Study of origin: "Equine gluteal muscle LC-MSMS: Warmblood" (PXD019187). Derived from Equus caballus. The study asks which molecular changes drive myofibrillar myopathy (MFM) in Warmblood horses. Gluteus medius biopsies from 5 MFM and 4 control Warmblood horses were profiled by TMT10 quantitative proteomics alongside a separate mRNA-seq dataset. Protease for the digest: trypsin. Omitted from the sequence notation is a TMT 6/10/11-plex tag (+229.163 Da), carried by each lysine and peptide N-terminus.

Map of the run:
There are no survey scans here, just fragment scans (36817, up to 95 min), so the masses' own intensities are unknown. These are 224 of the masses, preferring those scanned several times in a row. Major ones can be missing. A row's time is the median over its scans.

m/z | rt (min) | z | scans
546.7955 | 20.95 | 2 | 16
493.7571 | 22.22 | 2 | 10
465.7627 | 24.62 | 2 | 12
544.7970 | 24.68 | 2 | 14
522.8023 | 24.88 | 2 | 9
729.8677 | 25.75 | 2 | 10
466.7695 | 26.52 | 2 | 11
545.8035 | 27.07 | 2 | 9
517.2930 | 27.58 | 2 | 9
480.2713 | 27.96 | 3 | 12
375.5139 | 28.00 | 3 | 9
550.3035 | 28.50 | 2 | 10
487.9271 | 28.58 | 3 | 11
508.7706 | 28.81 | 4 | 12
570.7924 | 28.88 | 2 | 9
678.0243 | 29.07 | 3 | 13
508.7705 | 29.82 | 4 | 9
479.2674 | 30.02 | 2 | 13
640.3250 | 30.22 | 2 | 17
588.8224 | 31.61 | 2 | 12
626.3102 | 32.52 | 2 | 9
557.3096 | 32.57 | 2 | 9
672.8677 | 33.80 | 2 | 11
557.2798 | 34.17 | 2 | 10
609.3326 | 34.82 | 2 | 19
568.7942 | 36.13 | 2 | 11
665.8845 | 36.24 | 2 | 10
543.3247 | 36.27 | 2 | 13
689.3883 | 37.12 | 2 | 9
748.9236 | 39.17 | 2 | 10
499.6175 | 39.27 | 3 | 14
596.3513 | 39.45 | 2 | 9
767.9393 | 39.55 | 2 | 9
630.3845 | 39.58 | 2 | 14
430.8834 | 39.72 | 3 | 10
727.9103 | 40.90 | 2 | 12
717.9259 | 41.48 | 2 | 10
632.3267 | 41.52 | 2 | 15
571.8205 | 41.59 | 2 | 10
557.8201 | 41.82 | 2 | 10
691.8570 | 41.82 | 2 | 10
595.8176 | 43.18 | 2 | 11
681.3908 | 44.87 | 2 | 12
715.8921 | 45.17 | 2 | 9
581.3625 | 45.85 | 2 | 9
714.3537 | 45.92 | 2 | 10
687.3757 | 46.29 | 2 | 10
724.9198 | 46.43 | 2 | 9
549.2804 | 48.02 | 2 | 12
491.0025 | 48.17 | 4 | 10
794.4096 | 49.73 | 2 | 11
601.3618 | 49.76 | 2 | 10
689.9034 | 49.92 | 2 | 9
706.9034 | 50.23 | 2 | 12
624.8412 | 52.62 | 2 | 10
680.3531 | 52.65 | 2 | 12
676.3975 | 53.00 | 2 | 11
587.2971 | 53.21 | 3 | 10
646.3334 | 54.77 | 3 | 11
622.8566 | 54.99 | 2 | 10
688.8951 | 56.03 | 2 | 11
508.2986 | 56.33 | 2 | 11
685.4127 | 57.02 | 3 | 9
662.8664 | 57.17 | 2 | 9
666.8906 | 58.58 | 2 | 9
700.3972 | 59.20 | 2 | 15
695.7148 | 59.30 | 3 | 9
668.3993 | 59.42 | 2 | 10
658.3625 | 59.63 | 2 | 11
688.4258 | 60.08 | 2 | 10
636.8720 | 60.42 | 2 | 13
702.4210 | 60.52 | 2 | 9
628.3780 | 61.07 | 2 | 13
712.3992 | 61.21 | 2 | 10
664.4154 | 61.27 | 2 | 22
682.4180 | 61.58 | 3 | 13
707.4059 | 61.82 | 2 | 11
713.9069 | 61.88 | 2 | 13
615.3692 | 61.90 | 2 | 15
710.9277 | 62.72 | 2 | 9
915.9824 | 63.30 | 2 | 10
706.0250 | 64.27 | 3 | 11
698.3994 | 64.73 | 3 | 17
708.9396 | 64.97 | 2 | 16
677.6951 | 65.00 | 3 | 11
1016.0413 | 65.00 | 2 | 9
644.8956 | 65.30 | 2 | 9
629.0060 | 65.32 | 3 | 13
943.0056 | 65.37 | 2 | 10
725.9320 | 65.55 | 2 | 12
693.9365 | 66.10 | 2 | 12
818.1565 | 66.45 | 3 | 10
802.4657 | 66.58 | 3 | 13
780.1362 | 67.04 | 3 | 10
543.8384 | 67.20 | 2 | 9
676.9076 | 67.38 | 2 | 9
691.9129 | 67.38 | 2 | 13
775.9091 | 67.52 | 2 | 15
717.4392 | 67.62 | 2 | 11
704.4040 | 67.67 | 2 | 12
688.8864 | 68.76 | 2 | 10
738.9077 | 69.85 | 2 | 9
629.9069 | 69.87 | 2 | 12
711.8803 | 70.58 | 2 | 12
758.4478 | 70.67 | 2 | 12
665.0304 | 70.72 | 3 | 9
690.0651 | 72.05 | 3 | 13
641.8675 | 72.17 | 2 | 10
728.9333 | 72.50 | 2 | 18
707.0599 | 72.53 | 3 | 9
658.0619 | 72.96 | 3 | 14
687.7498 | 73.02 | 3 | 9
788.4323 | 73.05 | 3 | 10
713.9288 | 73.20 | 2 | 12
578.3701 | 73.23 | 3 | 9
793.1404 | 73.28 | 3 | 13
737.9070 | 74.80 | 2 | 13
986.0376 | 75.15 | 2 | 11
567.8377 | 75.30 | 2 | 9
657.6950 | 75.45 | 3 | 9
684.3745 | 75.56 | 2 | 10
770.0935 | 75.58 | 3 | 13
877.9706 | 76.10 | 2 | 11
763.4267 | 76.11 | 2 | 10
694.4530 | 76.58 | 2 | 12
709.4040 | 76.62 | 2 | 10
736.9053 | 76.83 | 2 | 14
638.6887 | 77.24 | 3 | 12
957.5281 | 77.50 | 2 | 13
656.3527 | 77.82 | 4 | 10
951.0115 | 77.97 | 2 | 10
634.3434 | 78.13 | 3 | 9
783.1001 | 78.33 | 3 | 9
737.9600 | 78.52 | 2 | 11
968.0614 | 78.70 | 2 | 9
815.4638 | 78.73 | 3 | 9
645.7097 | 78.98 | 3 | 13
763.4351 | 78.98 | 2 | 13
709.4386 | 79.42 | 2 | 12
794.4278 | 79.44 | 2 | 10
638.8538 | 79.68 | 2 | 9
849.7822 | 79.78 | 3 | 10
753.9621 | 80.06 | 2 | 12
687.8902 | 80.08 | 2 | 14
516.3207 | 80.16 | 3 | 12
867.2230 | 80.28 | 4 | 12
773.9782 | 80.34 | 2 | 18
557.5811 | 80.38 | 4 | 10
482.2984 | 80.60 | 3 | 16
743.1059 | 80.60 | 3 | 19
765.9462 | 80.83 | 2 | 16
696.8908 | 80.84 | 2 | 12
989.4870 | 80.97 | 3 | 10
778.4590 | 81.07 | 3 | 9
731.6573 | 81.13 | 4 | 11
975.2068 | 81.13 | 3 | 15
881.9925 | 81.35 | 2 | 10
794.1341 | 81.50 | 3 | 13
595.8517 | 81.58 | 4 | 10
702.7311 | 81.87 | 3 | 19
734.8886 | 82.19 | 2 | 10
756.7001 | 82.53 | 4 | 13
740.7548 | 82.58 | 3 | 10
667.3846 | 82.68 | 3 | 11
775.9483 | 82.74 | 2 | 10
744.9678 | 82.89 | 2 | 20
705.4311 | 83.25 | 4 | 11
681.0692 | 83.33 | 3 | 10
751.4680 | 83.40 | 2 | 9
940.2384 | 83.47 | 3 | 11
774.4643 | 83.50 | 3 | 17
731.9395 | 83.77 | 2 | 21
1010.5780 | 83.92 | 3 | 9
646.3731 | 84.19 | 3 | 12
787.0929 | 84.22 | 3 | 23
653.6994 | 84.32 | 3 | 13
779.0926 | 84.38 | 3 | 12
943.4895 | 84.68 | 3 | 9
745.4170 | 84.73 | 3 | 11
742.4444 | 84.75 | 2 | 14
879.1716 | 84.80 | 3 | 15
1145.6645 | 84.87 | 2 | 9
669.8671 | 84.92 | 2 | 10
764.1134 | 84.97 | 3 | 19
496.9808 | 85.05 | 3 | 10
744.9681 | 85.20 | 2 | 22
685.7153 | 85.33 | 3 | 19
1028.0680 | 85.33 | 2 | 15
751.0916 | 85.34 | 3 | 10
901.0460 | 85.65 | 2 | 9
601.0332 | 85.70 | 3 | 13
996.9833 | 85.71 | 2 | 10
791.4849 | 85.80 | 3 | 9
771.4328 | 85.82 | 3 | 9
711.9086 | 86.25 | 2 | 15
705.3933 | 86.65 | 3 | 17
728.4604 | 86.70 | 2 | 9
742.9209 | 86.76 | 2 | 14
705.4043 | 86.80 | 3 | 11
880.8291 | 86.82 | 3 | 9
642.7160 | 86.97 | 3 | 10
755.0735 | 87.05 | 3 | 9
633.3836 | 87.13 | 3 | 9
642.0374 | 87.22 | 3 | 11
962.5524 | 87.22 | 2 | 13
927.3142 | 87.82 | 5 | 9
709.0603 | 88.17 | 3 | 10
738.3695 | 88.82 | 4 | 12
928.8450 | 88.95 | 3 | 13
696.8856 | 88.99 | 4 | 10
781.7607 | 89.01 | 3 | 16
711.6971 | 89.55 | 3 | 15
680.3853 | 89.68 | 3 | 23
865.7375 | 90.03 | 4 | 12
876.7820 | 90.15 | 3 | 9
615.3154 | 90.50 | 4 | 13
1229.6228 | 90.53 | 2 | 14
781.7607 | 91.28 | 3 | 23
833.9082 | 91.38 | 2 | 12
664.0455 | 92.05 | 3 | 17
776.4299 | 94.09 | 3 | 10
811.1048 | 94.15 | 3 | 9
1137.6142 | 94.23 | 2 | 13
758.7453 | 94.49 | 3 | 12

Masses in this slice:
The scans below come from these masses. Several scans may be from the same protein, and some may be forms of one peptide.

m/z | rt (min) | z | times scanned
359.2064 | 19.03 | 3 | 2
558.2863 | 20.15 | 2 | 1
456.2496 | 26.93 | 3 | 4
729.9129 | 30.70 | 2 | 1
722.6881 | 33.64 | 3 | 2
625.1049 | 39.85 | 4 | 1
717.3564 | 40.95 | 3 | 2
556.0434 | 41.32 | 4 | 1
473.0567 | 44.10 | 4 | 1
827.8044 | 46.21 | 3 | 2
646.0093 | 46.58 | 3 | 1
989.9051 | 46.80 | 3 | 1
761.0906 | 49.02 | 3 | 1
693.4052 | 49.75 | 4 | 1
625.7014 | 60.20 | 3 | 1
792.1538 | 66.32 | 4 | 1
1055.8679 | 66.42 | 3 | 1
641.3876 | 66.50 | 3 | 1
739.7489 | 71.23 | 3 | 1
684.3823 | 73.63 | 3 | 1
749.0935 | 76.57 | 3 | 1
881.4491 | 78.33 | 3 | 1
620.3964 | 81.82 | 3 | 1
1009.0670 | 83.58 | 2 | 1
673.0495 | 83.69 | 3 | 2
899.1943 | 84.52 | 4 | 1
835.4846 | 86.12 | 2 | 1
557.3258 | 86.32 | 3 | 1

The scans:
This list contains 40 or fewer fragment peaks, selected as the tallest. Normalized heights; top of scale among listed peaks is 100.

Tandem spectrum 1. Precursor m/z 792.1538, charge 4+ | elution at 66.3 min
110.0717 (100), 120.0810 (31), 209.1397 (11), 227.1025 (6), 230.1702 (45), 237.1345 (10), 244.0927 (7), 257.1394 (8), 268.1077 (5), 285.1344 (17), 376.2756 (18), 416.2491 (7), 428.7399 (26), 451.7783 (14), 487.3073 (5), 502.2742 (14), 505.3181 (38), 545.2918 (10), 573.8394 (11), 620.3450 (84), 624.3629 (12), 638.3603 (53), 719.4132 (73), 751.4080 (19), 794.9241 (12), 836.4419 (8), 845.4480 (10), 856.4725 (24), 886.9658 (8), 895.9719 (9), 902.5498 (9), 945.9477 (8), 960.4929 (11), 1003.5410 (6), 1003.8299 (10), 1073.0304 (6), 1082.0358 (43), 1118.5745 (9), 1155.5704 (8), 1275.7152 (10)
Putative peptide: WEKPFEPESTTEQDFHVDEK
Assignment confidence: 0.99
Runners-up: n/a
Fragment matches: 110.0717 = Imm-H, 120.0810 = Imm-F, 209.1397 = internal-HV-CO, 227.1025 = internal-EP, 230.1702 = whole tag, 237.1345 = internal-HV, 244.0927 = internal-QD, 257.1394 = internal-FH-CO, 285.1344 = internal-FH, 376.2756 = y_1, 416.2491 = b_1, 428.7399 = y_5²⁺, 451.7783 = b_3²⁺, 487.3073 = y_2-H2O, 502.2742 = y_6²⁺, 505.3181 = y_2, 545.2918 = b_2, 573.8394 = b_5²⁺, 620.3450 = y_3, 638.3603 = b_6²⁺, 719.4132 = y_4, 751.4080 = b_8²⁺, 794.9241 = b_9²⁺, 836.4419 = b_10-H2O²⁺, 845.4480 = b_10²⁺, 856.4725 = y_5, 886.9658 = b_11-H2O²⁺, 895.9719 = b_11²⁺, 902.5498 = b_3, 945.9477 = y_14²⁺, 960.4929 = b_12²⁺, 1003.5410 = y_6, 1073.0304 = b_14-H2O²⁺, 1082.0358 = b_14²⁺, 1118.5745 = y_7, 1155.5704 = b_15²⁺, 1275.7152 = b_6

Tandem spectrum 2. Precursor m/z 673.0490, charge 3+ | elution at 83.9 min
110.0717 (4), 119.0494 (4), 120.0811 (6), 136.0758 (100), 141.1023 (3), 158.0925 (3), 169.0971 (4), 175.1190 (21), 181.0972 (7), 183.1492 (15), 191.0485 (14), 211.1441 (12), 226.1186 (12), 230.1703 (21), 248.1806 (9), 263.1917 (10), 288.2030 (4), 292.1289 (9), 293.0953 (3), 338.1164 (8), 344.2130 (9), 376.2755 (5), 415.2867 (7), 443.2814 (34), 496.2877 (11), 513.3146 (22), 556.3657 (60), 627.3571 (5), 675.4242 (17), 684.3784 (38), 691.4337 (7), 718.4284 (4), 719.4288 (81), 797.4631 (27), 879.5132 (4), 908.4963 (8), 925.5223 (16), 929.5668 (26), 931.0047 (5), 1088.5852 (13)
Putative peptide: NVLYPLYQLGNPQLR
Assignment confidence: 0.99
Runners-up: n/a
Fragment matches: 136.0758 = Imm-Y, 158.0925 = y_1-NH3, 175.1190 = y_1, 183.1492 = internal-PL-CO, 211.1441 = internal-PL, 226.1186 = internal-PQ, 230.1703 = whole tag, 288.2030 = y_2, 292.1289 = internal-YQ, 344.2130 = b_1, 415.2867 = a_2, 443.2814 = b_2, 496.2877 = y_4-NH3, 513.3146 = y_4, 556.3657 = b_3, 627.3571 = y_5, 684.3784 = y_6, 691.4337 = a_4, 719.4288 = b_4, 797.4631 = y_7, 908.4963 = y_8-NH3, 925.5223 = y_8, 929.5668 = b_6, 1088.5852 = y_9

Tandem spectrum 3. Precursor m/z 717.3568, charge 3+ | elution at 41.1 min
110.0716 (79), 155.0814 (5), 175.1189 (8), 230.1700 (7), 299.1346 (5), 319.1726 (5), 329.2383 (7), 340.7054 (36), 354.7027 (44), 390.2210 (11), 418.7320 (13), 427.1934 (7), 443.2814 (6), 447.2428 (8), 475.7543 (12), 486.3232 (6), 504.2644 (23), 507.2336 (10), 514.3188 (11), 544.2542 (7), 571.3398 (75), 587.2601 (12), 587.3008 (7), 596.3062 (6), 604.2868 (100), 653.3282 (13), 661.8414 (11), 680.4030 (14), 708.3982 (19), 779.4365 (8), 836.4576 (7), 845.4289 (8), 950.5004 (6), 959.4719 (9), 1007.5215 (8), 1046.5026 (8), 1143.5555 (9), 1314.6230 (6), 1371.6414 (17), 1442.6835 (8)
Putative peptide: VNAGHAGGGGPSNQLPGMSGR
Assignment confidence: 0.99
Runners-up: n/a
Fragment matches: 110.0716 = Imm-H, 155.0814 = internal-GP, 175.1189 = y_1, 230.1700 = whole tag, 299.1346 = internal-PSN, 319.1726 = y_3, 329.2383 = b_1, 354.7027 = b_5²⁺, 390.2210 = b_6²⁺, 418.7320 = b_7²⁺, 427.1934 = internal-PSNQ, 443.2814 = b_2, 447.2428 = b_8²⁺, 475.7543 = b_9²⁺, 486.3232 = a_3, 504.2644 = b_10²⁺, 507.2336 = y_5, 514.3188 = b_3, 571.3398 = b_4, 587.2601 = y_6-NH3, 587.3008 = b_12-H2O²⁺, 596.3062 = b_12²⁺, 604.2868 = y_6, 653.3282 = b_13²⁺, 680.4030 = a_5, 708.3982 = b_5, 779.4365 = b_6, 836.4576 = b_7, 845.4289 = y_8, 950.5004 = b_9, 959.4719 = y_9, 1007.5215 = b_10, 1046.5026 = y_10, 1143.5555 = y_11, 1314.6230 = y_14, 1371.6414 = y_15, 1442.6835 = y_16

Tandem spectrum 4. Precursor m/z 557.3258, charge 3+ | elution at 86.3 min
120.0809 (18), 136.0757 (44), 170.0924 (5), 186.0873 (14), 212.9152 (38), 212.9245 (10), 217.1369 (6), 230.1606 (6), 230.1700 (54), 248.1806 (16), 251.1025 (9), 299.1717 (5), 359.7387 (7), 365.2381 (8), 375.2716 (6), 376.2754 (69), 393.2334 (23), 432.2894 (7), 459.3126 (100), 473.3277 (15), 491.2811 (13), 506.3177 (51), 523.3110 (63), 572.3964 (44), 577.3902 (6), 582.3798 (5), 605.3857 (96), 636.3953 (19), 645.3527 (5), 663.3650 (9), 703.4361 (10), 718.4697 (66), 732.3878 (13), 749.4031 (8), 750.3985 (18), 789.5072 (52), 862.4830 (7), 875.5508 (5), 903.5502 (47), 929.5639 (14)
Putative peptide: YLVLANMLM[+15.9949]K
Assignment confidence: 0.99
Runners-up: n/a
Fragment matches: 136.0757 = Imm-Y, 186.0873 = internal-AN, 230.1700 = whole tag, 299.1717 = internal-LAN, 365.2381 = a_1, 376.2754 = y_1, 393.2334 = b_1, 459.3126 = y_2-CH4SO, 506.3177 = b_2, 523.3110 = y_2, 572.3964 = y_3-CH4SO, 577.3902 = a_3, 605.3857 = b_3, 636.3953 = y_3, 703.4361 = y_4-CH4SO, 718.4697 = b_4, 789.5072 = b_5, 875.5508 = a_6, 903.5502 = b_6

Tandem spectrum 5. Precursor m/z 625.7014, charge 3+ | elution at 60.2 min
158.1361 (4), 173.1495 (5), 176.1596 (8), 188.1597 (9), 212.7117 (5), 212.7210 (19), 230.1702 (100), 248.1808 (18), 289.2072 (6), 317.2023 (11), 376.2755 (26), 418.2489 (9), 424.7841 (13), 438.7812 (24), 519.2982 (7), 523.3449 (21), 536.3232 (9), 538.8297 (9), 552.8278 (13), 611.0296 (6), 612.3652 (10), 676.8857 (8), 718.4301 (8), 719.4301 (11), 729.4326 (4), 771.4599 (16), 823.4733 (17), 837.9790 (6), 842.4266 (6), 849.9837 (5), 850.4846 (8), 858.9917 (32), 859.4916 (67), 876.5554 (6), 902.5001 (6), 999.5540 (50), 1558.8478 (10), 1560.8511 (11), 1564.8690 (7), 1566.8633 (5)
Putative peptide: STTKPMFTFK
Assignment confidence: 0.99
Runners-up: n/a
Fragment matches: 230.1702 = whole tag, 289.2072 = a_1, 317.2023 = b_1, 376.2755 = y_1, 418.2489 = b_2, 438.7812 = b_4²⁺, 519.2982 = b_3, 523.3449 = y_2, 552.8278 = b_6²⁺, 676.8857 = b_8²⁺, 729.4326 = y_8²⁺, 771.4599 = y_4, 876.5554 = b_4, 902.5001 = y_5, 999.5540 = y_6

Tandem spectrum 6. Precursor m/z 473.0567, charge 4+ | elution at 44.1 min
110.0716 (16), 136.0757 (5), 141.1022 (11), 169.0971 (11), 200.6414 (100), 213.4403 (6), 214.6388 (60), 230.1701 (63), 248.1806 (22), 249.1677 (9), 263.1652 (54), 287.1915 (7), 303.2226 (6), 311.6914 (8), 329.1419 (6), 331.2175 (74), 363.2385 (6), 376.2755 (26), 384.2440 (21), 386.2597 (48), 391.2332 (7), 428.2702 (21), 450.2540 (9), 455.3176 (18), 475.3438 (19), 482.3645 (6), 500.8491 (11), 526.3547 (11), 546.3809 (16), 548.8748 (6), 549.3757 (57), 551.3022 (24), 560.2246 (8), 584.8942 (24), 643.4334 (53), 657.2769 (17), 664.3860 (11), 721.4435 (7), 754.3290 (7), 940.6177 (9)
Putative peptide: TPPPVAPKPAVK
Assignment confidence: 0.99
Runners-up: n/a
Fragment matches: 230.1701 = whole tag, 303.2226 = a_1, 331.2175 = b_1, 376.2755 = y_1, 391.2332 = internal-PPPV, 428.2702 = b_2, 475.3438 = y_2, 500.8491 = y_5²⁺, 526.3547 = internal-APK, 546.3809 = y_3, 549.3757 = y_6²⁺, 584.8942 = y_7²⁺, 643.4334 = y_4, 721.4435 = b_5

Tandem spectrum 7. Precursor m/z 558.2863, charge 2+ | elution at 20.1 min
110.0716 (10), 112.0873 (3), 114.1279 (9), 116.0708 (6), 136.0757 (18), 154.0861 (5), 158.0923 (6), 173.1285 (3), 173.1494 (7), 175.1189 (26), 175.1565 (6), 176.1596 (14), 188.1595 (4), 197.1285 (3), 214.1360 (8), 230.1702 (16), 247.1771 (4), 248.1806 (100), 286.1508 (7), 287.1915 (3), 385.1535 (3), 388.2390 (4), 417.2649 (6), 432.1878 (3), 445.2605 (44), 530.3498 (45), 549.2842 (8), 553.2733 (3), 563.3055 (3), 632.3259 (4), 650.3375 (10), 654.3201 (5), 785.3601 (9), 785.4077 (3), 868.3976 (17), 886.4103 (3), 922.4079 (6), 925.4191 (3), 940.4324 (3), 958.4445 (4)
Putative peptide: TMTSYQR
Assignment confidence: 0.99
Runners-up: n/a
Fragment matches: 112.0873 = Imm-R-NH3, 136.0757 = Imm-Y, 158.0923 = y_1-NH3, 175.1189 = y_1, 230.1702 = whole tag, 286.1508 = y_2-NH3, 549.2842 = precursor-H2O²⁺, 553.2733 = y_4, 563.3055 = b_3, 632.3259 = b_4-H2O, 650.3375 = b_4, 654.3201 = y_5, 785.3601 = y_6

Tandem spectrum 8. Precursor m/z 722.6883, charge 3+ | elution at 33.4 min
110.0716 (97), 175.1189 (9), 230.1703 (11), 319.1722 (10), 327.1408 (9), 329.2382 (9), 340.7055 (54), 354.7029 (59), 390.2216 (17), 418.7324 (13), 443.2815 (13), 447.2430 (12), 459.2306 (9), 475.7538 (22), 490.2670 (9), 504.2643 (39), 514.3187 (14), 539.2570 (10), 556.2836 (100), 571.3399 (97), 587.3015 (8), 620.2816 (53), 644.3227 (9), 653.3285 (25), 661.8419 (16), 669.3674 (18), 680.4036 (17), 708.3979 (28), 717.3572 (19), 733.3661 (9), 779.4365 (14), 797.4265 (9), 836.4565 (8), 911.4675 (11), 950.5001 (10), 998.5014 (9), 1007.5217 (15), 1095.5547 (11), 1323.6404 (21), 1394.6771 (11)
Against scan 3, the neutral mass is about 15.99 Da heavier. Recurring here: scan 3's b_8²⁺, b_9, b_9²⁺, b_10, b_10²⁺, b_13²⁺, y_1 and y_3. Moved by the same mass: scan 3's y_6 to 620.2816.
Putative peptide: VNAGHAGGGGPSNQLPGM[+15.9949]SGR
Assignment confidence: 0.99
Runners-up: n/a
Fragment matches: 110.0716 = Imm-H, 175.1189 = y_1, 230.1703 = whole tag, 319.1722 = y_3, 329.2382 = b_1, 354.7029 = b_5²⁺, 390.2216 = b_6²⁺, 418.7324 = b_7²⁺, 443.2815 = b_2, 447.2430 = b_8²⁺, 459.2306 = y_5-CH4SO, 475.7538 = b_9²⁺, 504.2643 = b_10²⁺, 514.3187 = b_3, 556.2836 = y_6-CH4SO, 571.3399 = b_4, 587.3015 = b_12-H2O²⁺, 620.2816 = y_6, 644.3227 = b_13-H2O²⁺, 653.3285 = b_13²⁺, 669.3674 = y_7-CH4SO, 680.4036 = a_5, 708.3979 = b_5, 717.3572 = b_14²⁺, 733.3661 = y_7, 779.4365 = b_6, 797.4265 = y_8-CH4SO, 836.4565 = b_7, 911.4675 = y_9-CH4SO, 950.5001 = b_9, 998.5014 = y_10-CH4SO, 1007.5217 = b_10, 1095.5547 = y_11-CH4SO, 1323.6404 = y_15-CH4SO, 1394.6771 = y_16-CH4SO

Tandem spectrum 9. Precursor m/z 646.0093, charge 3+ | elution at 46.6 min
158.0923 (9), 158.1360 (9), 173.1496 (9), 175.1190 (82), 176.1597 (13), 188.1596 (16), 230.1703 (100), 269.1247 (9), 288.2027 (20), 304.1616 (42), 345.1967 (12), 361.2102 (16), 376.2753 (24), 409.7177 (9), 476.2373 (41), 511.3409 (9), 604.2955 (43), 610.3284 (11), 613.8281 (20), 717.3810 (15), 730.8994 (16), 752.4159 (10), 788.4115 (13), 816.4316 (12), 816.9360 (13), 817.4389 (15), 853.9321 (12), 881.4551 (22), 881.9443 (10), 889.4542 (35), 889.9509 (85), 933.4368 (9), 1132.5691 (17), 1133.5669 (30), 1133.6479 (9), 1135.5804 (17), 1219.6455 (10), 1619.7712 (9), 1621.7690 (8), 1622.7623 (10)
Putative peptide: MDQITAQKEEER
Assignment confidence: 0.99
Runners-up: n/a
Fragment matches: 158.0923 = y_1-NH3, 175.1190 = y_1, 230.1703 = whole tag, 304.1616 = y_2, 361.2102 = b_1, 476.2373 = b_2, 604.2955 = b_3, 610.3284 = y_8²⁺, 717.3810 = b_4, 730.8994 = y_10²⁺, 752.4159 = b_9²⁺, 788.4115 = y_11²⁺, 816.9360 = b_10²⁺, 817.4389 = b_10²⁺ isotope, 881.4551 = b_11²⁺, 881.9443 = b_11²⁺ isotope, 1219.6455 = y_8

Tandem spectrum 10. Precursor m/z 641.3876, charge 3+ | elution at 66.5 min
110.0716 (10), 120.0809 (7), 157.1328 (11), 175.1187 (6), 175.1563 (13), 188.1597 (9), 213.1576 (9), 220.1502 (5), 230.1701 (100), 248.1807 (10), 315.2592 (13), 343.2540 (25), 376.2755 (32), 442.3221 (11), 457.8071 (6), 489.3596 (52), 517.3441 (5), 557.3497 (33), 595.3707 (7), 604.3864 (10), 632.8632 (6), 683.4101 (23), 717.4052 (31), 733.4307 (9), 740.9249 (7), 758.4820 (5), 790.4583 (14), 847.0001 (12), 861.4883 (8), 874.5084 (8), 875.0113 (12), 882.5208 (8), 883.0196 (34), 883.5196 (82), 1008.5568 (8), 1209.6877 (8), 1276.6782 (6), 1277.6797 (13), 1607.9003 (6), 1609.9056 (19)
Putative peptide: LVDKFQEDIK
Assignment confidence: 0.99
Runners-up: n/a
Fragment matches: 120.0809 = Imm-F, 230.1701 = whole tag, 315.2592 = a_1, 343.2540 = b_1, 376.2755 = y_1, 442.3221 = b_2, 457.8071 = b_4²⁺, 489.3596 = y_2, 557.3497 = b_3, 595.3707 = b_6²⁺, 604.3864 = y_3, 683.4101 = y_7²⁺, 717.4052 = b_8²⁺, 733.4307 = y_4, 740.9249 = y_8²⁺, 790.4583 = y_9²⁺, 861.4883 = y_5, 1008.5568 = y_6

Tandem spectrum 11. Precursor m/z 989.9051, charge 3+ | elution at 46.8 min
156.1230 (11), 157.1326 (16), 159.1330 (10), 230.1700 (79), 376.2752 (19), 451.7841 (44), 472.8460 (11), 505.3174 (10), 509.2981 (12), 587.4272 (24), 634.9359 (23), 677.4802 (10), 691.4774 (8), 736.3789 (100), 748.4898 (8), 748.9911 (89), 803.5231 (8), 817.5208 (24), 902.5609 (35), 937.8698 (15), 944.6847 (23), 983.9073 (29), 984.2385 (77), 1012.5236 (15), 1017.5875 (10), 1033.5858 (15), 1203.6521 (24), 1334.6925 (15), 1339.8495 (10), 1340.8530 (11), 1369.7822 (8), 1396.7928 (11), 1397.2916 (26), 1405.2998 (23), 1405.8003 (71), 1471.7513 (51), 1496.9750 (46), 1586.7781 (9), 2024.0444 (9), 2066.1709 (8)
Putative peptide: KKPLNIDHMGEDQLREK
Assignment confidence: 0.99
Runners-up: n/a
Fragment matches: 230.1700 = whole tag, 376.2752 = y_1, 451.7841 = y_5²⁺, 472.8460 = b_2²⁺, 505.3174 = y_2, 509.2981 = y_6²⁺, 587.4272 = b_1, 634.9359 = b_5²⁺, 691.4774 = b_6²⁺, 736.3789 = y_10²⁺, 748.9911 = b_7²⁺, 817.5208 = b_8²⁺, 902.5609 = y_5, 944.6847 = b_2, 983.9073 = precursor-H2O³⁺, 984.2385 = precursor-NH3³⁺, 1012.5236 = y_15²⁺, 1017.5875 = y_6, 1033.5858 = b_12²⁺, 1203.6521 = y_8, 1334.6925 = y_9, 1471.7513 = y_10, 1496.9750 = b_7, 1586.7781 = y_11, 2024.0444 = y_15, 2066.1709 = b_12

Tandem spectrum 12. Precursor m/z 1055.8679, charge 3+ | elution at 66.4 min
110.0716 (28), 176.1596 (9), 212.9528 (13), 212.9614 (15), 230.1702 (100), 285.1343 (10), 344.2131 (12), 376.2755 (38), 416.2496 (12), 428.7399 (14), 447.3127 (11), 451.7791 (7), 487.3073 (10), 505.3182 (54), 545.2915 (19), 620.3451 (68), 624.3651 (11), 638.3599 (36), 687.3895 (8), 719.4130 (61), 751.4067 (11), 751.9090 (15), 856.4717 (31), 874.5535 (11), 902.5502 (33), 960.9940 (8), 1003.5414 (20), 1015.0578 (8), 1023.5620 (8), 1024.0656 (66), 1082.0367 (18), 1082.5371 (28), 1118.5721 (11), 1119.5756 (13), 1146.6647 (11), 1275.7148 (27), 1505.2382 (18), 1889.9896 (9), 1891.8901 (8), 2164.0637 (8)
The same neutral mass as scan 1, at another charge and at about the same time. The peaks in common include scan 1's y_1, y_2, y_3, y_4, y_5, y_5²⁺, y_6 and y_7.
Putative peptide: WEKPFEPESTTEQDFHVDEK
Assignment confidence: 0.99
Runners-up: n/a
Fragment matches: 110.0716 = Imm-H, 230.1702 = whole tag, 285.1343 = internal-FH, 376.2755 = y_1, 416.2496 = b_1, 428.7399 = y_5²⁺, 451.7791 = b_3²⁺, 487.3073 = y_2-H2O, 505.3182 = y_2, 545.2915 = b_2, 620.3451 = y_3, 638.3599 = b_6²⁺, 719.4130 = y_4, 751.4067 = b_8²⁺, 751.9090 = b_8²⁺ isotope, 856.4717 = y_5, 874.5535 = a_3, 902.5502 = b_3, 1003.5414 = y_6, 1082.0367 = b_14²⁺, 1082.5371 = b_14²⁺ isotope, 1118.5721 = y_7, 1119.5756 = y_7 isotope, 1146.6647 = b_5, 1275.7148 = b_6

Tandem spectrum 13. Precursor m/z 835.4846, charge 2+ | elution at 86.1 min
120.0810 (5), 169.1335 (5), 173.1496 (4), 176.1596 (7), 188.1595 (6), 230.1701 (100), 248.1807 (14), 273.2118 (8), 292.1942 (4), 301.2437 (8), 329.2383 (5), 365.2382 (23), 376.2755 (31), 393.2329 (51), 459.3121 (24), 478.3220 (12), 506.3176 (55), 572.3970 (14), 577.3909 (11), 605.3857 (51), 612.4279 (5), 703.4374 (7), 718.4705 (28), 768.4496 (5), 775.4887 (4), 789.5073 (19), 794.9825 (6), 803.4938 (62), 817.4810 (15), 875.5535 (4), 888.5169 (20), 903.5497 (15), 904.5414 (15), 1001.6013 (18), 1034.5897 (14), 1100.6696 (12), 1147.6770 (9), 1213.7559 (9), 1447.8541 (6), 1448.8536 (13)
The same neutral mass as scan 4, at another charge and at about the same time. The peaks in common include scan 4's b_1, b_2, b_3, b_4, b_5, b_6 and y_1.
Putative peptide: YLVLANMLM[+15.9949]K
Assignment confidence: 0.98
Runners-up: n/a
Fragment matches: 230.1701 = whole tag, 365.2382 = a_1, 376.2755 = y_1, 393.2329 = b_1, 459.3121 = y_2-CH4SO, 478.3220 = a_2, 506.3176 = b_2, 572.3970 = y_3-CH4SO, 577.3909 = a_3, 605.3857 = b_3, 703.4374 = y_4-CH4SO, 718.4705 = b_4, 789.5073 = b_5, 803.4938 = precursor-CH4SO²⁺, 817.4810 = y_5-CH4SO, 875.5535 = a_6, 888.5169 = y_6-CH4SO, 903.5497 = b_6, 904.5414 = b_6 isotope, 1001.6013 = y_7-CH4SO, 1034.5897 = b_7, 1100.6696 = y_8-CH4SO, 1147.6770 = b_8, 1213.7559 = y_9-CH4SO

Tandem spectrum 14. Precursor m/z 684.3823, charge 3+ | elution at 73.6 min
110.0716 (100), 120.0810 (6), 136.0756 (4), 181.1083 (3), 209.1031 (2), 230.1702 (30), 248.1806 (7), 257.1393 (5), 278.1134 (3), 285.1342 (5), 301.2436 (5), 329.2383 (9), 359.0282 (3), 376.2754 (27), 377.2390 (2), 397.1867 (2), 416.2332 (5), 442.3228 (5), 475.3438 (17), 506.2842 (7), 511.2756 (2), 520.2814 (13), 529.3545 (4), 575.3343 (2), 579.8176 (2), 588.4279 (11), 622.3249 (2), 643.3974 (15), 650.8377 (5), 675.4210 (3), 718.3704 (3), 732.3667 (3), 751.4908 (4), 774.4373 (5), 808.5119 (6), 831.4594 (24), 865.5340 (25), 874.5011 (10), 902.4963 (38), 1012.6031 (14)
Putative peptide: VLSNMGAHFGGYLVK
Assignment confidence: 0.99
Runners-up: n/a
Fragment matches: 110.0716 = Imm-H, 120.0810 = Imm-F, 136.0756 = Imm-Y, 181.1083 = internal-AH-CO, 209.1031 = internal-AH, 230.1702 = whole tag, 257.1393 = internal-HF-CO, 278.1134 = internal-GGY, 285.1342 = internal-HF, 301.2436 = a_1, 329.2383 = b_1, 376.2754 = y_1, 442.3228 = b_2, 475.3438 = y_2, 511.2756 = b_8-H2O²⁺, 520.2814 = b_8²⁺, 529.3545 = b_3, 575.3343 = y_8²⁺, 588.4279 = y_3, 622.3249 = b_10²⁺, 643.3974 = b_4, 650.8377 = b_11²⁺, 732.3667 = b_12²⁺, 751.4908 = y_4, 774.4373 = b_5, 808.5119 = y_5, 831.4594 = b_6, 865.5340 = y_6, 874.5011 = a_7, 902.4963 = b_7, 1012.6031 = y_7

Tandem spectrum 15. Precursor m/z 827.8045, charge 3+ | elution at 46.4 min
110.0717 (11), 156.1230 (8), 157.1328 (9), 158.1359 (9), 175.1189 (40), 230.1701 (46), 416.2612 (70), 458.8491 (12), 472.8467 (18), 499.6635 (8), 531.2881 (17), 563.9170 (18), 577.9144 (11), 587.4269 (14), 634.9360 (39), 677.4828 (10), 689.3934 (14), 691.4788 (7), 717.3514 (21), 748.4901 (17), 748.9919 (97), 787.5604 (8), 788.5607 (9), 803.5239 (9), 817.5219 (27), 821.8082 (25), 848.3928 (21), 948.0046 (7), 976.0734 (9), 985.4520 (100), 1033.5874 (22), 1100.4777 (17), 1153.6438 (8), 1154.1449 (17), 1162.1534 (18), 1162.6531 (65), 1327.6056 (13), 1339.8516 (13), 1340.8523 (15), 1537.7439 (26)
Relative to scan 11, this peptide measures about 486.30 Da lighter. The peaks in common include scan 11's b_1, b_2²⁺, b_5²⁺, b_6²⁺, b_7²⁺, b_8²⁺ and b_12²⁺. Shifted by that mass: that scan's y_5 to 416.2612 (y_3 here), y_6 to 531.2881 (y_4 here), y_8 to 717.3514 (y_6 here), y_9 to 848.3928 (y_7 here), y_10 to 985.4520 (y_8 here).
Putative peptide: KKPLNIDHMGEDQLR
Assignment confidence: 0.99
Runners-up: n/a
Fragment matches: 110.0717 = Imm-H, 175.1189 = y_1, 230.1701 = whole tag, 416.2612 = y_3, 472.8467 = b_2²⁺, 531.2881 = y_4, 577.9144 = b_4²⁺, 587.4269 = b_1, 634.9360 = b_5²⁺, 691.4788 = b_6²⁺, 717.3514 = y_6, 748.9919 = b_7²⁺, 817.5219 = b_8²⁺, 821.8082 = precursor-H2O³⁺, 848.3928 = y_7, 948.0046 = y_14²⁺, 976.0734 = b_11²⁺, 985.4520 = y_8, 1033.5874 = b_12²⁺, 1100.4777 = y_9, 1327.6056 = y_11, 1537.7439 = y_13

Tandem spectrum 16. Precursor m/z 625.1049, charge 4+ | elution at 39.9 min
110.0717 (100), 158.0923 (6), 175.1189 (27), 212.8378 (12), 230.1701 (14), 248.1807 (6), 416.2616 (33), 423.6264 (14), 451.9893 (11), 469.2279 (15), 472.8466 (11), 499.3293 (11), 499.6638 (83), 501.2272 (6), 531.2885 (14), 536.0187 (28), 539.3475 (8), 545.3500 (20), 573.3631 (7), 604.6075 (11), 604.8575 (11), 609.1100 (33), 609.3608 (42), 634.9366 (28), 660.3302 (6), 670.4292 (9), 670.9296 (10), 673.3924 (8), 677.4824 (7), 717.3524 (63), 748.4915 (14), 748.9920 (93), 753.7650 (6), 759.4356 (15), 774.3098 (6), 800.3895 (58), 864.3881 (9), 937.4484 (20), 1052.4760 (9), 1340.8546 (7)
Compared with scan 15, this peptide measures about 16.00 Da heavier. The peaks in common include scan 15's b_2²⁺, b_5²⁺, b_7²⁺, y_1, y_3, y_4 and y_6. Shifted by that mass: that scan's y_7 to 864.3881.
Putative peptide: KKPLNIDHM[+15.9949]GEDQLR
Assignment confidence: 0.99
Runners-up: n/a
Fragment matches: 110.0717 = Imm-H, 158.0923 = y_1-NH3, 175.1189 = y_1, 230.1701 = whole tag, 416.2616 = y_3, 423.6264 = b_5³⁺, 469.2279 = y_8-CH4SO²⁺, 472.8466 = b_2²⁺, 499.6638 = b_7³⁺, 501.2272 = y_8²⁺, 531.2885 = y_4, 545.3500 = b_8³⁺, 609.1100 = precursor-CH4SO⁴⁺, 609.3608 = precursor-CH4SO⁴⁺ isotope, 634.9366 = b_5²⁺, 660.3302 = y_5, 717.3524 = y_6, 748.9920 = b_7²⁺, 800.3895 = y_7-CH4SO, 864.3881 = y_7, 937.4484 = y_8-CH4SO, 1052.4760 = y_9-CH4SO

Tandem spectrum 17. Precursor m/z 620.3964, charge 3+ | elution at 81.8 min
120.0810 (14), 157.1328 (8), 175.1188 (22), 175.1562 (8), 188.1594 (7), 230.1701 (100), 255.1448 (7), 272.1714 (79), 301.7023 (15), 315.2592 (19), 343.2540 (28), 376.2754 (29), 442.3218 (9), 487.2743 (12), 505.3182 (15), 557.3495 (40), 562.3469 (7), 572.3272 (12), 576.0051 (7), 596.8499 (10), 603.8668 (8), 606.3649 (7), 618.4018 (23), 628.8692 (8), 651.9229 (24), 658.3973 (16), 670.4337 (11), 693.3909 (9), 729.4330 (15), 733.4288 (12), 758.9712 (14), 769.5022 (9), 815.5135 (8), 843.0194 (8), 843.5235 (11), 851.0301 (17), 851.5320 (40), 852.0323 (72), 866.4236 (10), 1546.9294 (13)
Putative peptide: IVDLVKDLEK
Assignment confidence: 0.99
Runners-up: n/a
Fragment matches: 230.1701 = whole tag, 315.2592 = a_1, 343.2540 = b_1, 376.2754 = y_1, 442.3218 = b_2, 505.3182 = y_2, 557.3495 = b_3, 618.4018 = y_3, 651.9229 = y_7²⁺, 670.4337 = b_4, 733.4288 = y_4, 758.9712 = y_9²⁺, 769.5022 = b_5

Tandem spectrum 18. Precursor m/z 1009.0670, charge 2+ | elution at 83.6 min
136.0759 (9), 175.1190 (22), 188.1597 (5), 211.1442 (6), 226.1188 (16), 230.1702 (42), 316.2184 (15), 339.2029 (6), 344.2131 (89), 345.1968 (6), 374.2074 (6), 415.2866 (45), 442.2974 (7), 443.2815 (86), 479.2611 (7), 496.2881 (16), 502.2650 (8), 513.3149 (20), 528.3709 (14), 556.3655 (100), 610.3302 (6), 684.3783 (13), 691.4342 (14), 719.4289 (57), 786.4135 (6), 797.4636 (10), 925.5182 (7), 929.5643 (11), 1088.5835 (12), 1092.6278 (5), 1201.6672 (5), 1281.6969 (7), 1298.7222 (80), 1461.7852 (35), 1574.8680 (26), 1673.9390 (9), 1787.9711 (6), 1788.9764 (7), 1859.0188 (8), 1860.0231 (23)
The same neutral mass as scan 2, in a different charge state and at about the same time. The peaks in common include that scan's b_4, b_6, y_1, y_4, y_6, y_7, y_8 and y_9.
Putative peptide: NVLYPLYQLGNPQLR
Assignment confidence: 0.99
Runners-up: n/a
Fragment matches: 136.0759 = Imm-Y, 175.1190 = y_1, 211.1442 = internal-PL, 226.1188 = internal-PQ, 230.1702 = whole tag, 316.2184 = a_1, 339.2029 = internal-PQL, 344.2131 = b_1, 374.2074 = internal-LYP, 415.2866 = a_2, 443.2815 = b_2, 496.2881 = y_4-NH3, 502.2650 = internal-PLYQ, 513.3149 = y_4, 528.3709 = a_3, 556.3655 = b_3, 610.3302 = y_5-NH3, 684.3783 = y_6, 691.4342 = a_4, 719.4289 = b_4, 797.4636 = y_7, 925.5182 = y_8, 929.5643 = b_6, 1088.5835 = y_9, 1092.6278 = b_7, 1201.6672 = y_10, 1281.6969 = y_11-NH3, 1298.7222 = y_11, 1461.7852 = y_12, 1574.8680 = y_13, 1673.9390 = y_14

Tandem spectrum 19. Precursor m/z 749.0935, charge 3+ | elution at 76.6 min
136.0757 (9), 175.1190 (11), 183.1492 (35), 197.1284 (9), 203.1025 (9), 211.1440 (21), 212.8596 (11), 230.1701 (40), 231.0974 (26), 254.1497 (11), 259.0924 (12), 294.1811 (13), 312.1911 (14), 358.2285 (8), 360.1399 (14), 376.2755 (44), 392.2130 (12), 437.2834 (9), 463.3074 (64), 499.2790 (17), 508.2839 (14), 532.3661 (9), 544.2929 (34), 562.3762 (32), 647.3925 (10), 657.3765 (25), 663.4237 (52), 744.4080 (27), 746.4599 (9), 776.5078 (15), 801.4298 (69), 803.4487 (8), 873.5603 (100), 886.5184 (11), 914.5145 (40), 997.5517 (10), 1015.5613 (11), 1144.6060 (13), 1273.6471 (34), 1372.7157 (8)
Putative peptide: QADLSGITEEVPLTVSK
Assignment confidence: 0.99
Runners-up: n/a
Fragment matches: 183.1492 = internal-PL-CO, 197.1284 = internal-VP, 203.1025 = internal-TE-CO, 211.1440 = internal-PL, 230.1701 = whole tag, 231.0974 = internal-TE, 259.0924 = internal-EE, 294.1811 = internal-PLT-H2O, 312.1911 = internal-PLT, 358.2285 = b_1, 360.1399 = internal-TEE, 376.2755 = y_1, 437.2834 = y_6²⁺, 463.3074 = y_2, 544.2929 = b_3, 562.3762 = y_3, 657.3765 = b_4, 663.4237 = y_4, 744.4080 = b_5, 776.5078 = y_5, 801.4298 = b_6, 873.5603 = y_6, 886.5184 = a_7, 914.5145 = b_7, 997.5517 = b_8-H2O, 1015.5613 = b_8, 1144.6060 = b_9, 1273.6471 = b_10, 1372.7157 = b_11

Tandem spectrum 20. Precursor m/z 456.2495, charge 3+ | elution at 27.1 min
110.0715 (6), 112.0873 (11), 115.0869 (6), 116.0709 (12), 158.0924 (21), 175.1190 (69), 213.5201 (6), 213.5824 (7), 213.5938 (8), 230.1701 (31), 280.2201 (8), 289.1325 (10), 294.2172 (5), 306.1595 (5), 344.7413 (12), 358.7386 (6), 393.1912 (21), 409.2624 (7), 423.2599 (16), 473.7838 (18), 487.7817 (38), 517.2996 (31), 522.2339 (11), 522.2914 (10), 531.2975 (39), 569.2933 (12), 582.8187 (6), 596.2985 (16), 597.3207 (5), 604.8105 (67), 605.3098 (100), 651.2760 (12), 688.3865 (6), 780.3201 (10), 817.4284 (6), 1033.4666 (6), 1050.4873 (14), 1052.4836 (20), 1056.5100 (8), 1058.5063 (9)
Putative peptide: KEEESMR
Assignment confidence: 0.99
Runners-up: n/a
Fragment matches: 112.0873 = Imm-R-NH3, 158.0924 = y_1-NH3, 175.1190 = y_1, 230.1701 = whole tag, 289.1325 = y_2-NH3, 294.2172 = b_1²⁺, 306.1595 = y_2, 358.7386 = b_2²⁺, 393.1912 = y_3, 423.2599 = b_3²⁺, 487.7817 = b_4²⁺, 522.2339 = y_4, 522.2914 = b_5-H2O²⁺, 531.2975 = b_5²⁺, 651.2760 = y_5, 780.3201 = y_6

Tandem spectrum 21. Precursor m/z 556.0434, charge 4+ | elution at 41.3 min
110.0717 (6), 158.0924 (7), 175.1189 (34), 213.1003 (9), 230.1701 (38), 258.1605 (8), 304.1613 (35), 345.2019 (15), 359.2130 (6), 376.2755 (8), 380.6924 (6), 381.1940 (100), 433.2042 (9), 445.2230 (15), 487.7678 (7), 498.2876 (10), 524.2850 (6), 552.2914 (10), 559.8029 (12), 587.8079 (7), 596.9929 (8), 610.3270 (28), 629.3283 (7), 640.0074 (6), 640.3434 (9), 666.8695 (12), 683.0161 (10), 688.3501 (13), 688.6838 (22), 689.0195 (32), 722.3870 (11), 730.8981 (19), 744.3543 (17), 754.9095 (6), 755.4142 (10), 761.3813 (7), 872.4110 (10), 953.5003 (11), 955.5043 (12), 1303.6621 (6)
Compared with scan 9, this peptide measures about 285.14 Da heavier. Shared peaks include that scan's y_1, y_2, y_8²⁺ and y_10²⁺. Moved by the same mass: that scan's b_2 to 761.3813 (b_4 here).
Putative peptide: ERMDQITAQKEEER
Assignment confidence: 0.99
Runners-up: n/a
Fragment matches: 158.0924 = y_1-NH3, 175.1189 = y_1, 230.1701 = whole tag, 258.1605 = b_2²⁺, 304.1613 = y_2, 359.2130 = b_1, 381.1940 = b_4²⁺, 433.2042 = y_3, 445.2230 = b_5²⁺, 498.2876 = b_2-NH3, 524.2850 = y_6²⁺, 552.2914 = b_7²⁺, 559.8029 = y_7²⁺, 587.8079 = b_8²⁺, 596.9929 = b_11³⁺, 610.3270 = y_8²⁺, 629.3283 = b_3-NH3, 640.0074 = b_12³⁺, 640.3434 = b_12³⁺ isotope, 666.8695 = y_9²⁺, 683.0161 = b_13³⁺, 722.3870 = y_10-NH3²⁺, 730.8981 = y_10²⁺, 744.3543 = b_4-NH3, 761.3813 = b_4, 872.4110 = b_5-NH3

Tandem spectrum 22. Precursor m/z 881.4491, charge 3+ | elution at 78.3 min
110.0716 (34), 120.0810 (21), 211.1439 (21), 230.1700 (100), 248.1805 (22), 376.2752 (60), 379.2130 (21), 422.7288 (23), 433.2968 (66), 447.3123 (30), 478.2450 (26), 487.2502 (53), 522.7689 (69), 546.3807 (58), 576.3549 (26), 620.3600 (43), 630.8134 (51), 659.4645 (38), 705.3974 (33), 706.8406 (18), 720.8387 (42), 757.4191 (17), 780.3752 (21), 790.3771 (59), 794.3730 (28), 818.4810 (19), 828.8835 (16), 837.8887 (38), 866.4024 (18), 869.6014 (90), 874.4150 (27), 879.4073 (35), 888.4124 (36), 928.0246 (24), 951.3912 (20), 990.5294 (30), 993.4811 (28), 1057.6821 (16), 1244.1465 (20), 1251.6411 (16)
Putative peptide: NLYHSEAFSINFGDIEEAK
Assignment confidence: 0.99
Runners-up: n/a
Fragment matches: 110.0716 = Imm-H, 120.0810 = Imm-F, 230.1700 = whole tag, 376.2752 = y_1, 379.2130 = b_4²⁺, 422.7288 = b_5²⁺, 447.3123 = y_2, 478.2450 = b_6-H2O²⁺, 487.2502 = b_6²⁺, 522.7689 = b_7²⁺, 576.3549 = y_3, 620.3600 = b_3, 630.8134 = b_9-H2O²⁺, 705.3974 = y_4, 757.4191 = b_4, 818.4810 = y_5, 990.5294 = y_7, 1251.6411 = y_9

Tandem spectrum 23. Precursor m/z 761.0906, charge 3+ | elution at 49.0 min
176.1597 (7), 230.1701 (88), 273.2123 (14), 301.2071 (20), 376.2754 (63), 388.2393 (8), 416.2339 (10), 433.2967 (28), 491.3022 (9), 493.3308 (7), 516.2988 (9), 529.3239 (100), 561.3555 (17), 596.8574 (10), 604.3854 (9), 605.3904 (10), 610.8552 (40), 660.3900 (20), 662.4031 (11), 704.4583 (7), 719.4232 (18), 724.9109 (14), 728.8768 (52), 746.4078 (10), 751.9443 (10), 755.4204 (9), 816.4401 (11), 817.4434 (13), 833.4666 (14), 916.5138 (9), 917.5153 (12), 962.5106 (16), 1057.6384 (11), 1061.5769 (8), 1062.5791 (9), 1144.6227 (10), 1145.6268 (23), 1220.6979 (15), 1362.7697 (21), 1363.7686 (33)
Putative peptide: KQINDYVENGTQGK
Assignment confidence: 0.99
Runners-up: n/a
Fragment matches: 230.1701 = whole tag, 376.2754 = y_1, 433.2967 = y_2, 529.3239 = b_5²⁺, 561.3555 = y_3, 610.8552 = b_6²⁺, 660.3900 = b_7²⁺, 662.4031 = y_4, 719.4232 = y_5, 724.9109 = b_8²⁺, 755.4204 = precursor-NH3³⁺, 816.4401 = y_6-NH3, 833.4666 = y_6, 962.5106 = y_7, 1057.6384 = b_5, 1061.5769 = y_8, 1062.5791 = y_8 isotope, 1220.6979 = b_6

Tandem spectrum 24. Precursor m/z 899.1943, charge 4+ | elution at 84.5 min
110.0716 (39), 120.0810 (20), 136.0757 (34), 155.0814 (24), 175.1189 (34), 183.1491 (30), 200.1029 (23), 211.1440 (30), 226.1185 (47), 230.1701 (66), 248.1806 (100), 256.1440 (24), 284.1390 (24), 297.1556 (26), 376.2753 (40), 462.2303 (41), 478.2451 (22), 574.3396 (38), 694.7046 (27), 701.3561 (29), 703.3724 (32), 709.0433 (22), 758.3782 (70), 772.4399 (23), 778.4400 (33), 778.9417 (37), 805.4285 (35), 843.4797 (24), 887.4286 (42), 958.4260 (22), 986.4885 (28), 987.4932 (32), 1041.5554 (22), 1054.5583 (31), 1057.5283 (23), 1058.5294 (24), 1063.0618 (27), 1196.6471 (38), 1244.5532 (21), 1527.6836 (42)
Putative peptide: AVSSPTAGPAQPPPWPQPAPWSQAAFYDASER
Assignment confidence: 0.90
Runners-up: n/a
Fragment matches: 120.0810 = Imm-F, 136.0757 = Imm-Y, 175.1189 = y_1, 226.1185 = internal-AGP, 230.1701 = whole tag, 297.1556 = internal-PAQ, 462.2303 = y_4, 478.2451 = internal-PPPW, 574.3396 = b_4, 772.4399 = b_6, 843.4797 = b_7, 958.4260 = y_8, 1196.6471 = b_11, 1244.5532 = y_11, 1527.6836 = y_13

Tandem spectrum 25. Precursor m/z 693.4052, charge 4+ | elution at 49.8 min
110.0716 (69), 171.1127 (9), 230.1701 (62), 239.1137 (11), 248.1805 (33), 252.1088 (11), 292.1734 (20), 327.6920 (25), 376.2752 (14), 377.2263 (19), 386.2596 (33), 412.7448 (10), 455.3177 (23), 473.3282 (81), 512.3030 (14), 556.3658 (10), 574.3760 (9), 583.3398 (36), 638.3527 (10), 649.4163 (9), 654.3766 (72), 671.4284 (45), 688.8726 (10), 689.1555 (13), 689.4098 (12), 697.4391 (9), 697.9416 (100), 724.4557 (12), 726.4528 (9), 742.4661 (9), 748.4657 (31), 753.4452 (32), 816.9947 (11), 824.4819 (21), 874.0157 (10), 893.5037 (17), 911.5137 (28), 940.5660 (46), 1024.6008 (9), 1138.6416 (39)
Putative peptide: GPQAAVASLNHTPKPTAPTPK
Assignment confidence: 0.99
Runners-up: n/a
Fragment matches: 110.0716 = Imm-H, 171.1127 = internal-AV, 230.1701 = whole tag, 239.1137 = internal-HT, 252.1088 = internal-NH, 376.2752 = y_1, 455.3177 = y_2-H2O, 473.3282 = y_2, 512.3030 = b_3, 556.3658 = y_3-H2O, 574.3760 = y_3, 583.3398 = b_4, 638.3527 = b_11²⁺, 649.4163 = y_8²⁺, 654.3766 = b_5, 671.4284 = y_4, 688.8726 = b_12²⁺, 689.1555 = precursor-NH3⁴⁺, 689.4098 = precursor-NH3⁴⁺ isotope, 697.9416 = y_9²⁺, 724.4557 = y_5-H2O, 742.4661 = y_5, 748.4657 = y_10²⁺, 753.4452 = b_6, 816.9947 = y_11²⁺, 824.4819 = b_7, 874.0157 = y_12²⁺, 893.5037 = b_8-H2O, 911.5137 = b_8, 940.5660 = y_7, 1024.6008 = b_9, 1138.6416 = b_10

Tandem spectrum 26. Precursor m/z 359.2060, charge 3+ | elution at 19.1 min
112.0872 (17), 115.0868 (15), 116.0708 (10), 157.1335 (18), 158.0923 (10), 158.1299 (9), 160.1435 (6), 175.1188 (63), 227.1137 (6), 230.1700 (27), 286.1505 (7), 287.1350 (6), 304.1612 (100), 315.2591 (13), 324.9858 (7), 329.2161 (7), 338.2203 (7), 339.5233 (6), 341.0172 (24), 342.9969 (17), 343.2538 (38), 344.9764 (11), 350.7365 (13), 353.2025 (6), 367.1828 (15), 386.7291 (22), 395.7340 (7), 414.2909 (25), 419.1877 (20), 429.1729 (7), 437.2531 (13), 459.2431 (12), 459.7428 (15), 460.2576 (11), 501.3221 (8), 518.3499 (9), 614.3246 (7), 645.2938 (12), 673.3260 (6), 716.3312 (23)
Putative peptide: IASRDER
Assignment confidence: 0.95
Runners-up: n/a
Fragment matches: 112.0872 = Imm-R-NH3, 158.0923 = y_1-NH3, 175.1188 = y_1, 230.1700 = whole tag, 286.1505 = y_2-H2O, 287.1350 = y_2-NH3, 304.1612 = y_2, 315.2591 = a_1, 329.2161 = b_4²⁺, 343.2538 = b_1, 353.2025 = precursor-H2O³⁺, 367.1828 = y_6²⁺, 386.7291 = b_5²⁺, 414.2909 = b_2, 419.1877 = y_3, 501.3221 = b_3, 645.2938 = y_5-NH3, 716.3312 = y_6-NH3

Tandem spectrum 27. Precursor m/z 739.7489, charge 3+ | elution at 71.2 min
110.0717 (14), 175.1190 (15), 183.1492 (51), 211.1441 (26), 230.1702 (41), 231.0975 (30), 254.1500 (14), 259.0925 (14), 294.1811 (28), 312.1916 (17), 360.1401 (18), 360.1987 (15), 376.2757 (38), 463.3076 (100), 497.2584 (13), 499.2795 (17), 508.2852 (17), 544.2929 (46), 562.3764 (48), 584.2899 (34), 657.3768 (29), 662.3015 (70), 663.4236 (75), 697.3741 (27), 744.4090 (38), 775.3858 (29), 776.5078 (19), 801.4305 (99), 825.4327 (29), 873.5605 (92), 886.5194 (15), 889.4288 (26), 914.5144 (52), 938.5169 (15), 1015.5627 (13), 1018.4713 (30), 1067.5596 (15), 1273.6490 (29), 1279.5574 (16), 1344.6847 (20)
Putative peptide: QADLSGITEEAPLTVSK
Assignment confidence: 0.99
Runners-up: n/a
Fragment matches: 183.1492 = internal-PL-CO, 211.1441 = internal-PL, 230.1702 = whole tag, 231.0975 = internal-TE, 259.0925 = internal-EE, 294.1811 = internal-PLT-H2O, 312.1916 = internal-PLT, 360.1401 = internal-TEE, 376.2757 = y_1, 463.3076 = y_2, 544.2929 = b_3, 562.3764 = y_3, 657.3768 = b_4, 663.4236 = y_4, 744.4090 = b_5, 776.5078 = y_5, 801.4305 = b_6, 873.5605 = y_6, 886.5194 = a_7, 914.5144 = b_7, 1015.5627 = b_8, 1273.6490 = b_10, 1344.6847 = b_11
Probably co-isolated: MEGDLNEMEIQLSHANR (3+), giving 175.1190 = y_1, 360.1987 = y_3, 497.2584 = y_4, 584.2899 = y_5, 662.3015 = b_4, 697.3741 = y_6, 775.3858 = b_5, 825.4327 = y_7, 889.4288 = b_6, 938.5169 = y_8, 1018.4713 = b_7, 1067.5596 = y_9

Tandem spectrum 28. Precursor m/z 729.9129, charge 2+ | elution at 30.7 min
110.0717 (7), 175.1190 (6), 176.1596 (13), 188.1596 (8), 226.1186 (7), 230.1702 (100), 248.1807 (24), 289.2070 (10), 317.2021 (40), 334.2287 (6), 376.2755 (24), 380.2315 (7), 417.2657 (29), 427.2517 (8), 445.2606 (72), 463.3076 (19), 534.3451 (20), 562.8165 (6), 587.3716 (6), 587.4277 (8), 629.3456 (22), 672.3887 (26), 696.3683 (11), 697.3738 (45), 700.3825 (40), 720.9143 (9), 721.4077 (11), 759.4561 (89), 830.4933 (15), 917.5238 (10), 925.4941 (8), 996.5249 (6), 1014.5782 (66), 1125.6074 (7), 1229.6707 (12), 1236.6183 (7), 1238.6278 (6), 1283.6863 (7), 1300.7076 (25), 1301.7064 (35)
Putative peptide: SQPSAPQASK
Assignment confidence: 0.99
Runners-up: n/a
Fragment matches: 226.1186 = internal-QP, 230.1702 = whole tag, 289.2070 = a_1, 317.2021 = b_1, 376.2755 = y_1, 380.2315 = y_5²⁺, 417.2657 = a_2, 427.2517 = b_2-H2O, 445.2606 = b_2, 463.3076 = y_2, 534.3451 = y_3, 562.8165 = y_9-H2O²⁺, 629.3456 = b_4, 672.3887 = a_5, 700.3825 = b_5, 720.9143 = precursor-H2O²⁺, 721.4077 = precursor-NH3²⁺, 759.4561 = y_5, 830.4933 = y_6, 917.5238 = y_7, 925.4941 = b_7, 996.5249 = b_8, 1014.5782 = y_8, 1125.6074 = y_9-NH3

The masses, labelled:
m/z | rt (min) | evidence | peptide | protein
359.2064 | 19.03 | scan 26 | IASRDER | SYNPO2
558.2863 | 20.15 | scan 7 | TMTSYQR | SYNPO2
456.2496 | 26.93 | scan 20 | KEEESMR | SYNPO2
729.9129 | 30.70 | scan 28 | SQPSAPQASK | SYNPO2
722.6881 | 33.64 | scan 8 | VNAGHAGGGGPSNQLPGM[+15.9949]SGR | SYNPO2
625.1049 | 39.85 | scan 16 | KKPLNIDHM[+15.9949]GEDQLR | TNNT1
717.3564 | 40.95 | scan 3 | VNAGHAGGGGPSNQLPGMSGR | SYNPO2
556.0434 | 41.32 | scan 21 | ERMDQITAQKEEER | SYNPO2
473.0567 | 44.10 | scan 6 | TPPPVAPKPAVK | SYNPO2
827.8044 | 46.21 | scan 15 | KKPLNIDHMGEDQLR | TNNT1
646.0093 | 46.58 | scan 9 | MDQITAQKEEER | SYNPO2
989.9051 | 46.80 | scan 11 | KKPLNIDHMGEDQLREK | TNNT1
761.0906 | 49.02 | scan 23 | KQINDYVENGTQGK | a variant or close relative of Alpha-1-antiproteinase 2 (P38029)
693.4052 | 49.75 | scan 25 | GPQAAVASLNHTPKPTAPTPK | SYNPO2
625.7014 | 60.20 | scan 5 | STTKPMFTFK | SYNPO2
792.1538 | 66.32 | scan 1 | WEKPFEPESTTEQDFHVDEK | a variant or close relative of Alpha-1-antiproteinase 2 (P38029)
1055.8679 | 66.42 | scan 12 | WEKPFEPESTTEQDFHVDEK | a variant or close relative of Alpha-1-antiproteinase 2 (P38029)
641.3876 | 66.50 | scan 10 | LVDKFQEDIK | a variant or close relative of Alpha-1-antiproteinase 2 (P38029)
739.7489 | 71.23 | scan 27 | QADLSGITEEAPLTVSK | a variant or close relative of Alpha-1-antiproteinase 2 (P38029)
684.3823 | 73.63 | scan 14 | VLSNMGAHFGGYLVK | TNNT1
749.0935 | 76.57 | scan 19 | QADLSGITEEVPLTVSK | Alpha-1-antiproteinase 2 (P38029)
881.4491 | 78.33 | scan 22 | NLYHSEAFSINFGDIEEAK | a variant or close relative of Alpha-1-antiproteinase 2 (P38029)
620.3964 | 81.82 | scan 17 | IVDLVKDLEK | a variant or close relative of Alpha-1-antiproteinase 2 (P38029)
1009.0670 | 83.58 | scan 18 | NVLYPLYQLGNPQLR | Large ribosomal subunit protein uL23m (A0A9L0SRM8)
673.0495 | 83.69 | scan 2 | NVLYPLYQLGNPQLR | Large ribosomal subunit protein uL23m (A0A9L0SRM8)
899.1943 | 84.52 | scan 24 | AVSSPTAGPAQPPPWPQPAPWSQAAFYDASER | SYNPO2
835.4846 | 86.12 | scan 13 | YLVLANMLM[+15.9949]K | COP9 signalosome complex subunit 2 (K9KB56)
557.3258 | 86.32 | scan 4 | YLVLANMLM[+15.9949]K | COP9 signalosome complex subunit 2 (K9KB56)

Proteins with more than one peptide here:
- Scans 1, 10, 12, 17, 19, 22, 23 and 27: 7 peptides of Alpha-1-antiproteinase 2 (P38029) or of its close relatives.
- Scans 3, 5, 6, 7, 8, 9, 20, 21, 24, 25, 26 and 28: 11 peptides of Synaptopodin-2 (SYNPO2, F6QCJ5). These scans cover residues 500-513, 532-545, 635-673, 691-700, 755-766, 830-871 and 940-949 of its 1264 residues.
- Scans 11, 14, 15 and 16: 3 peptides of Troponin T, slow skeletal muscle (TNNT1, A0A5F5PEL3). These scans cover residues 144-158 and 181-197 of its 253 residues.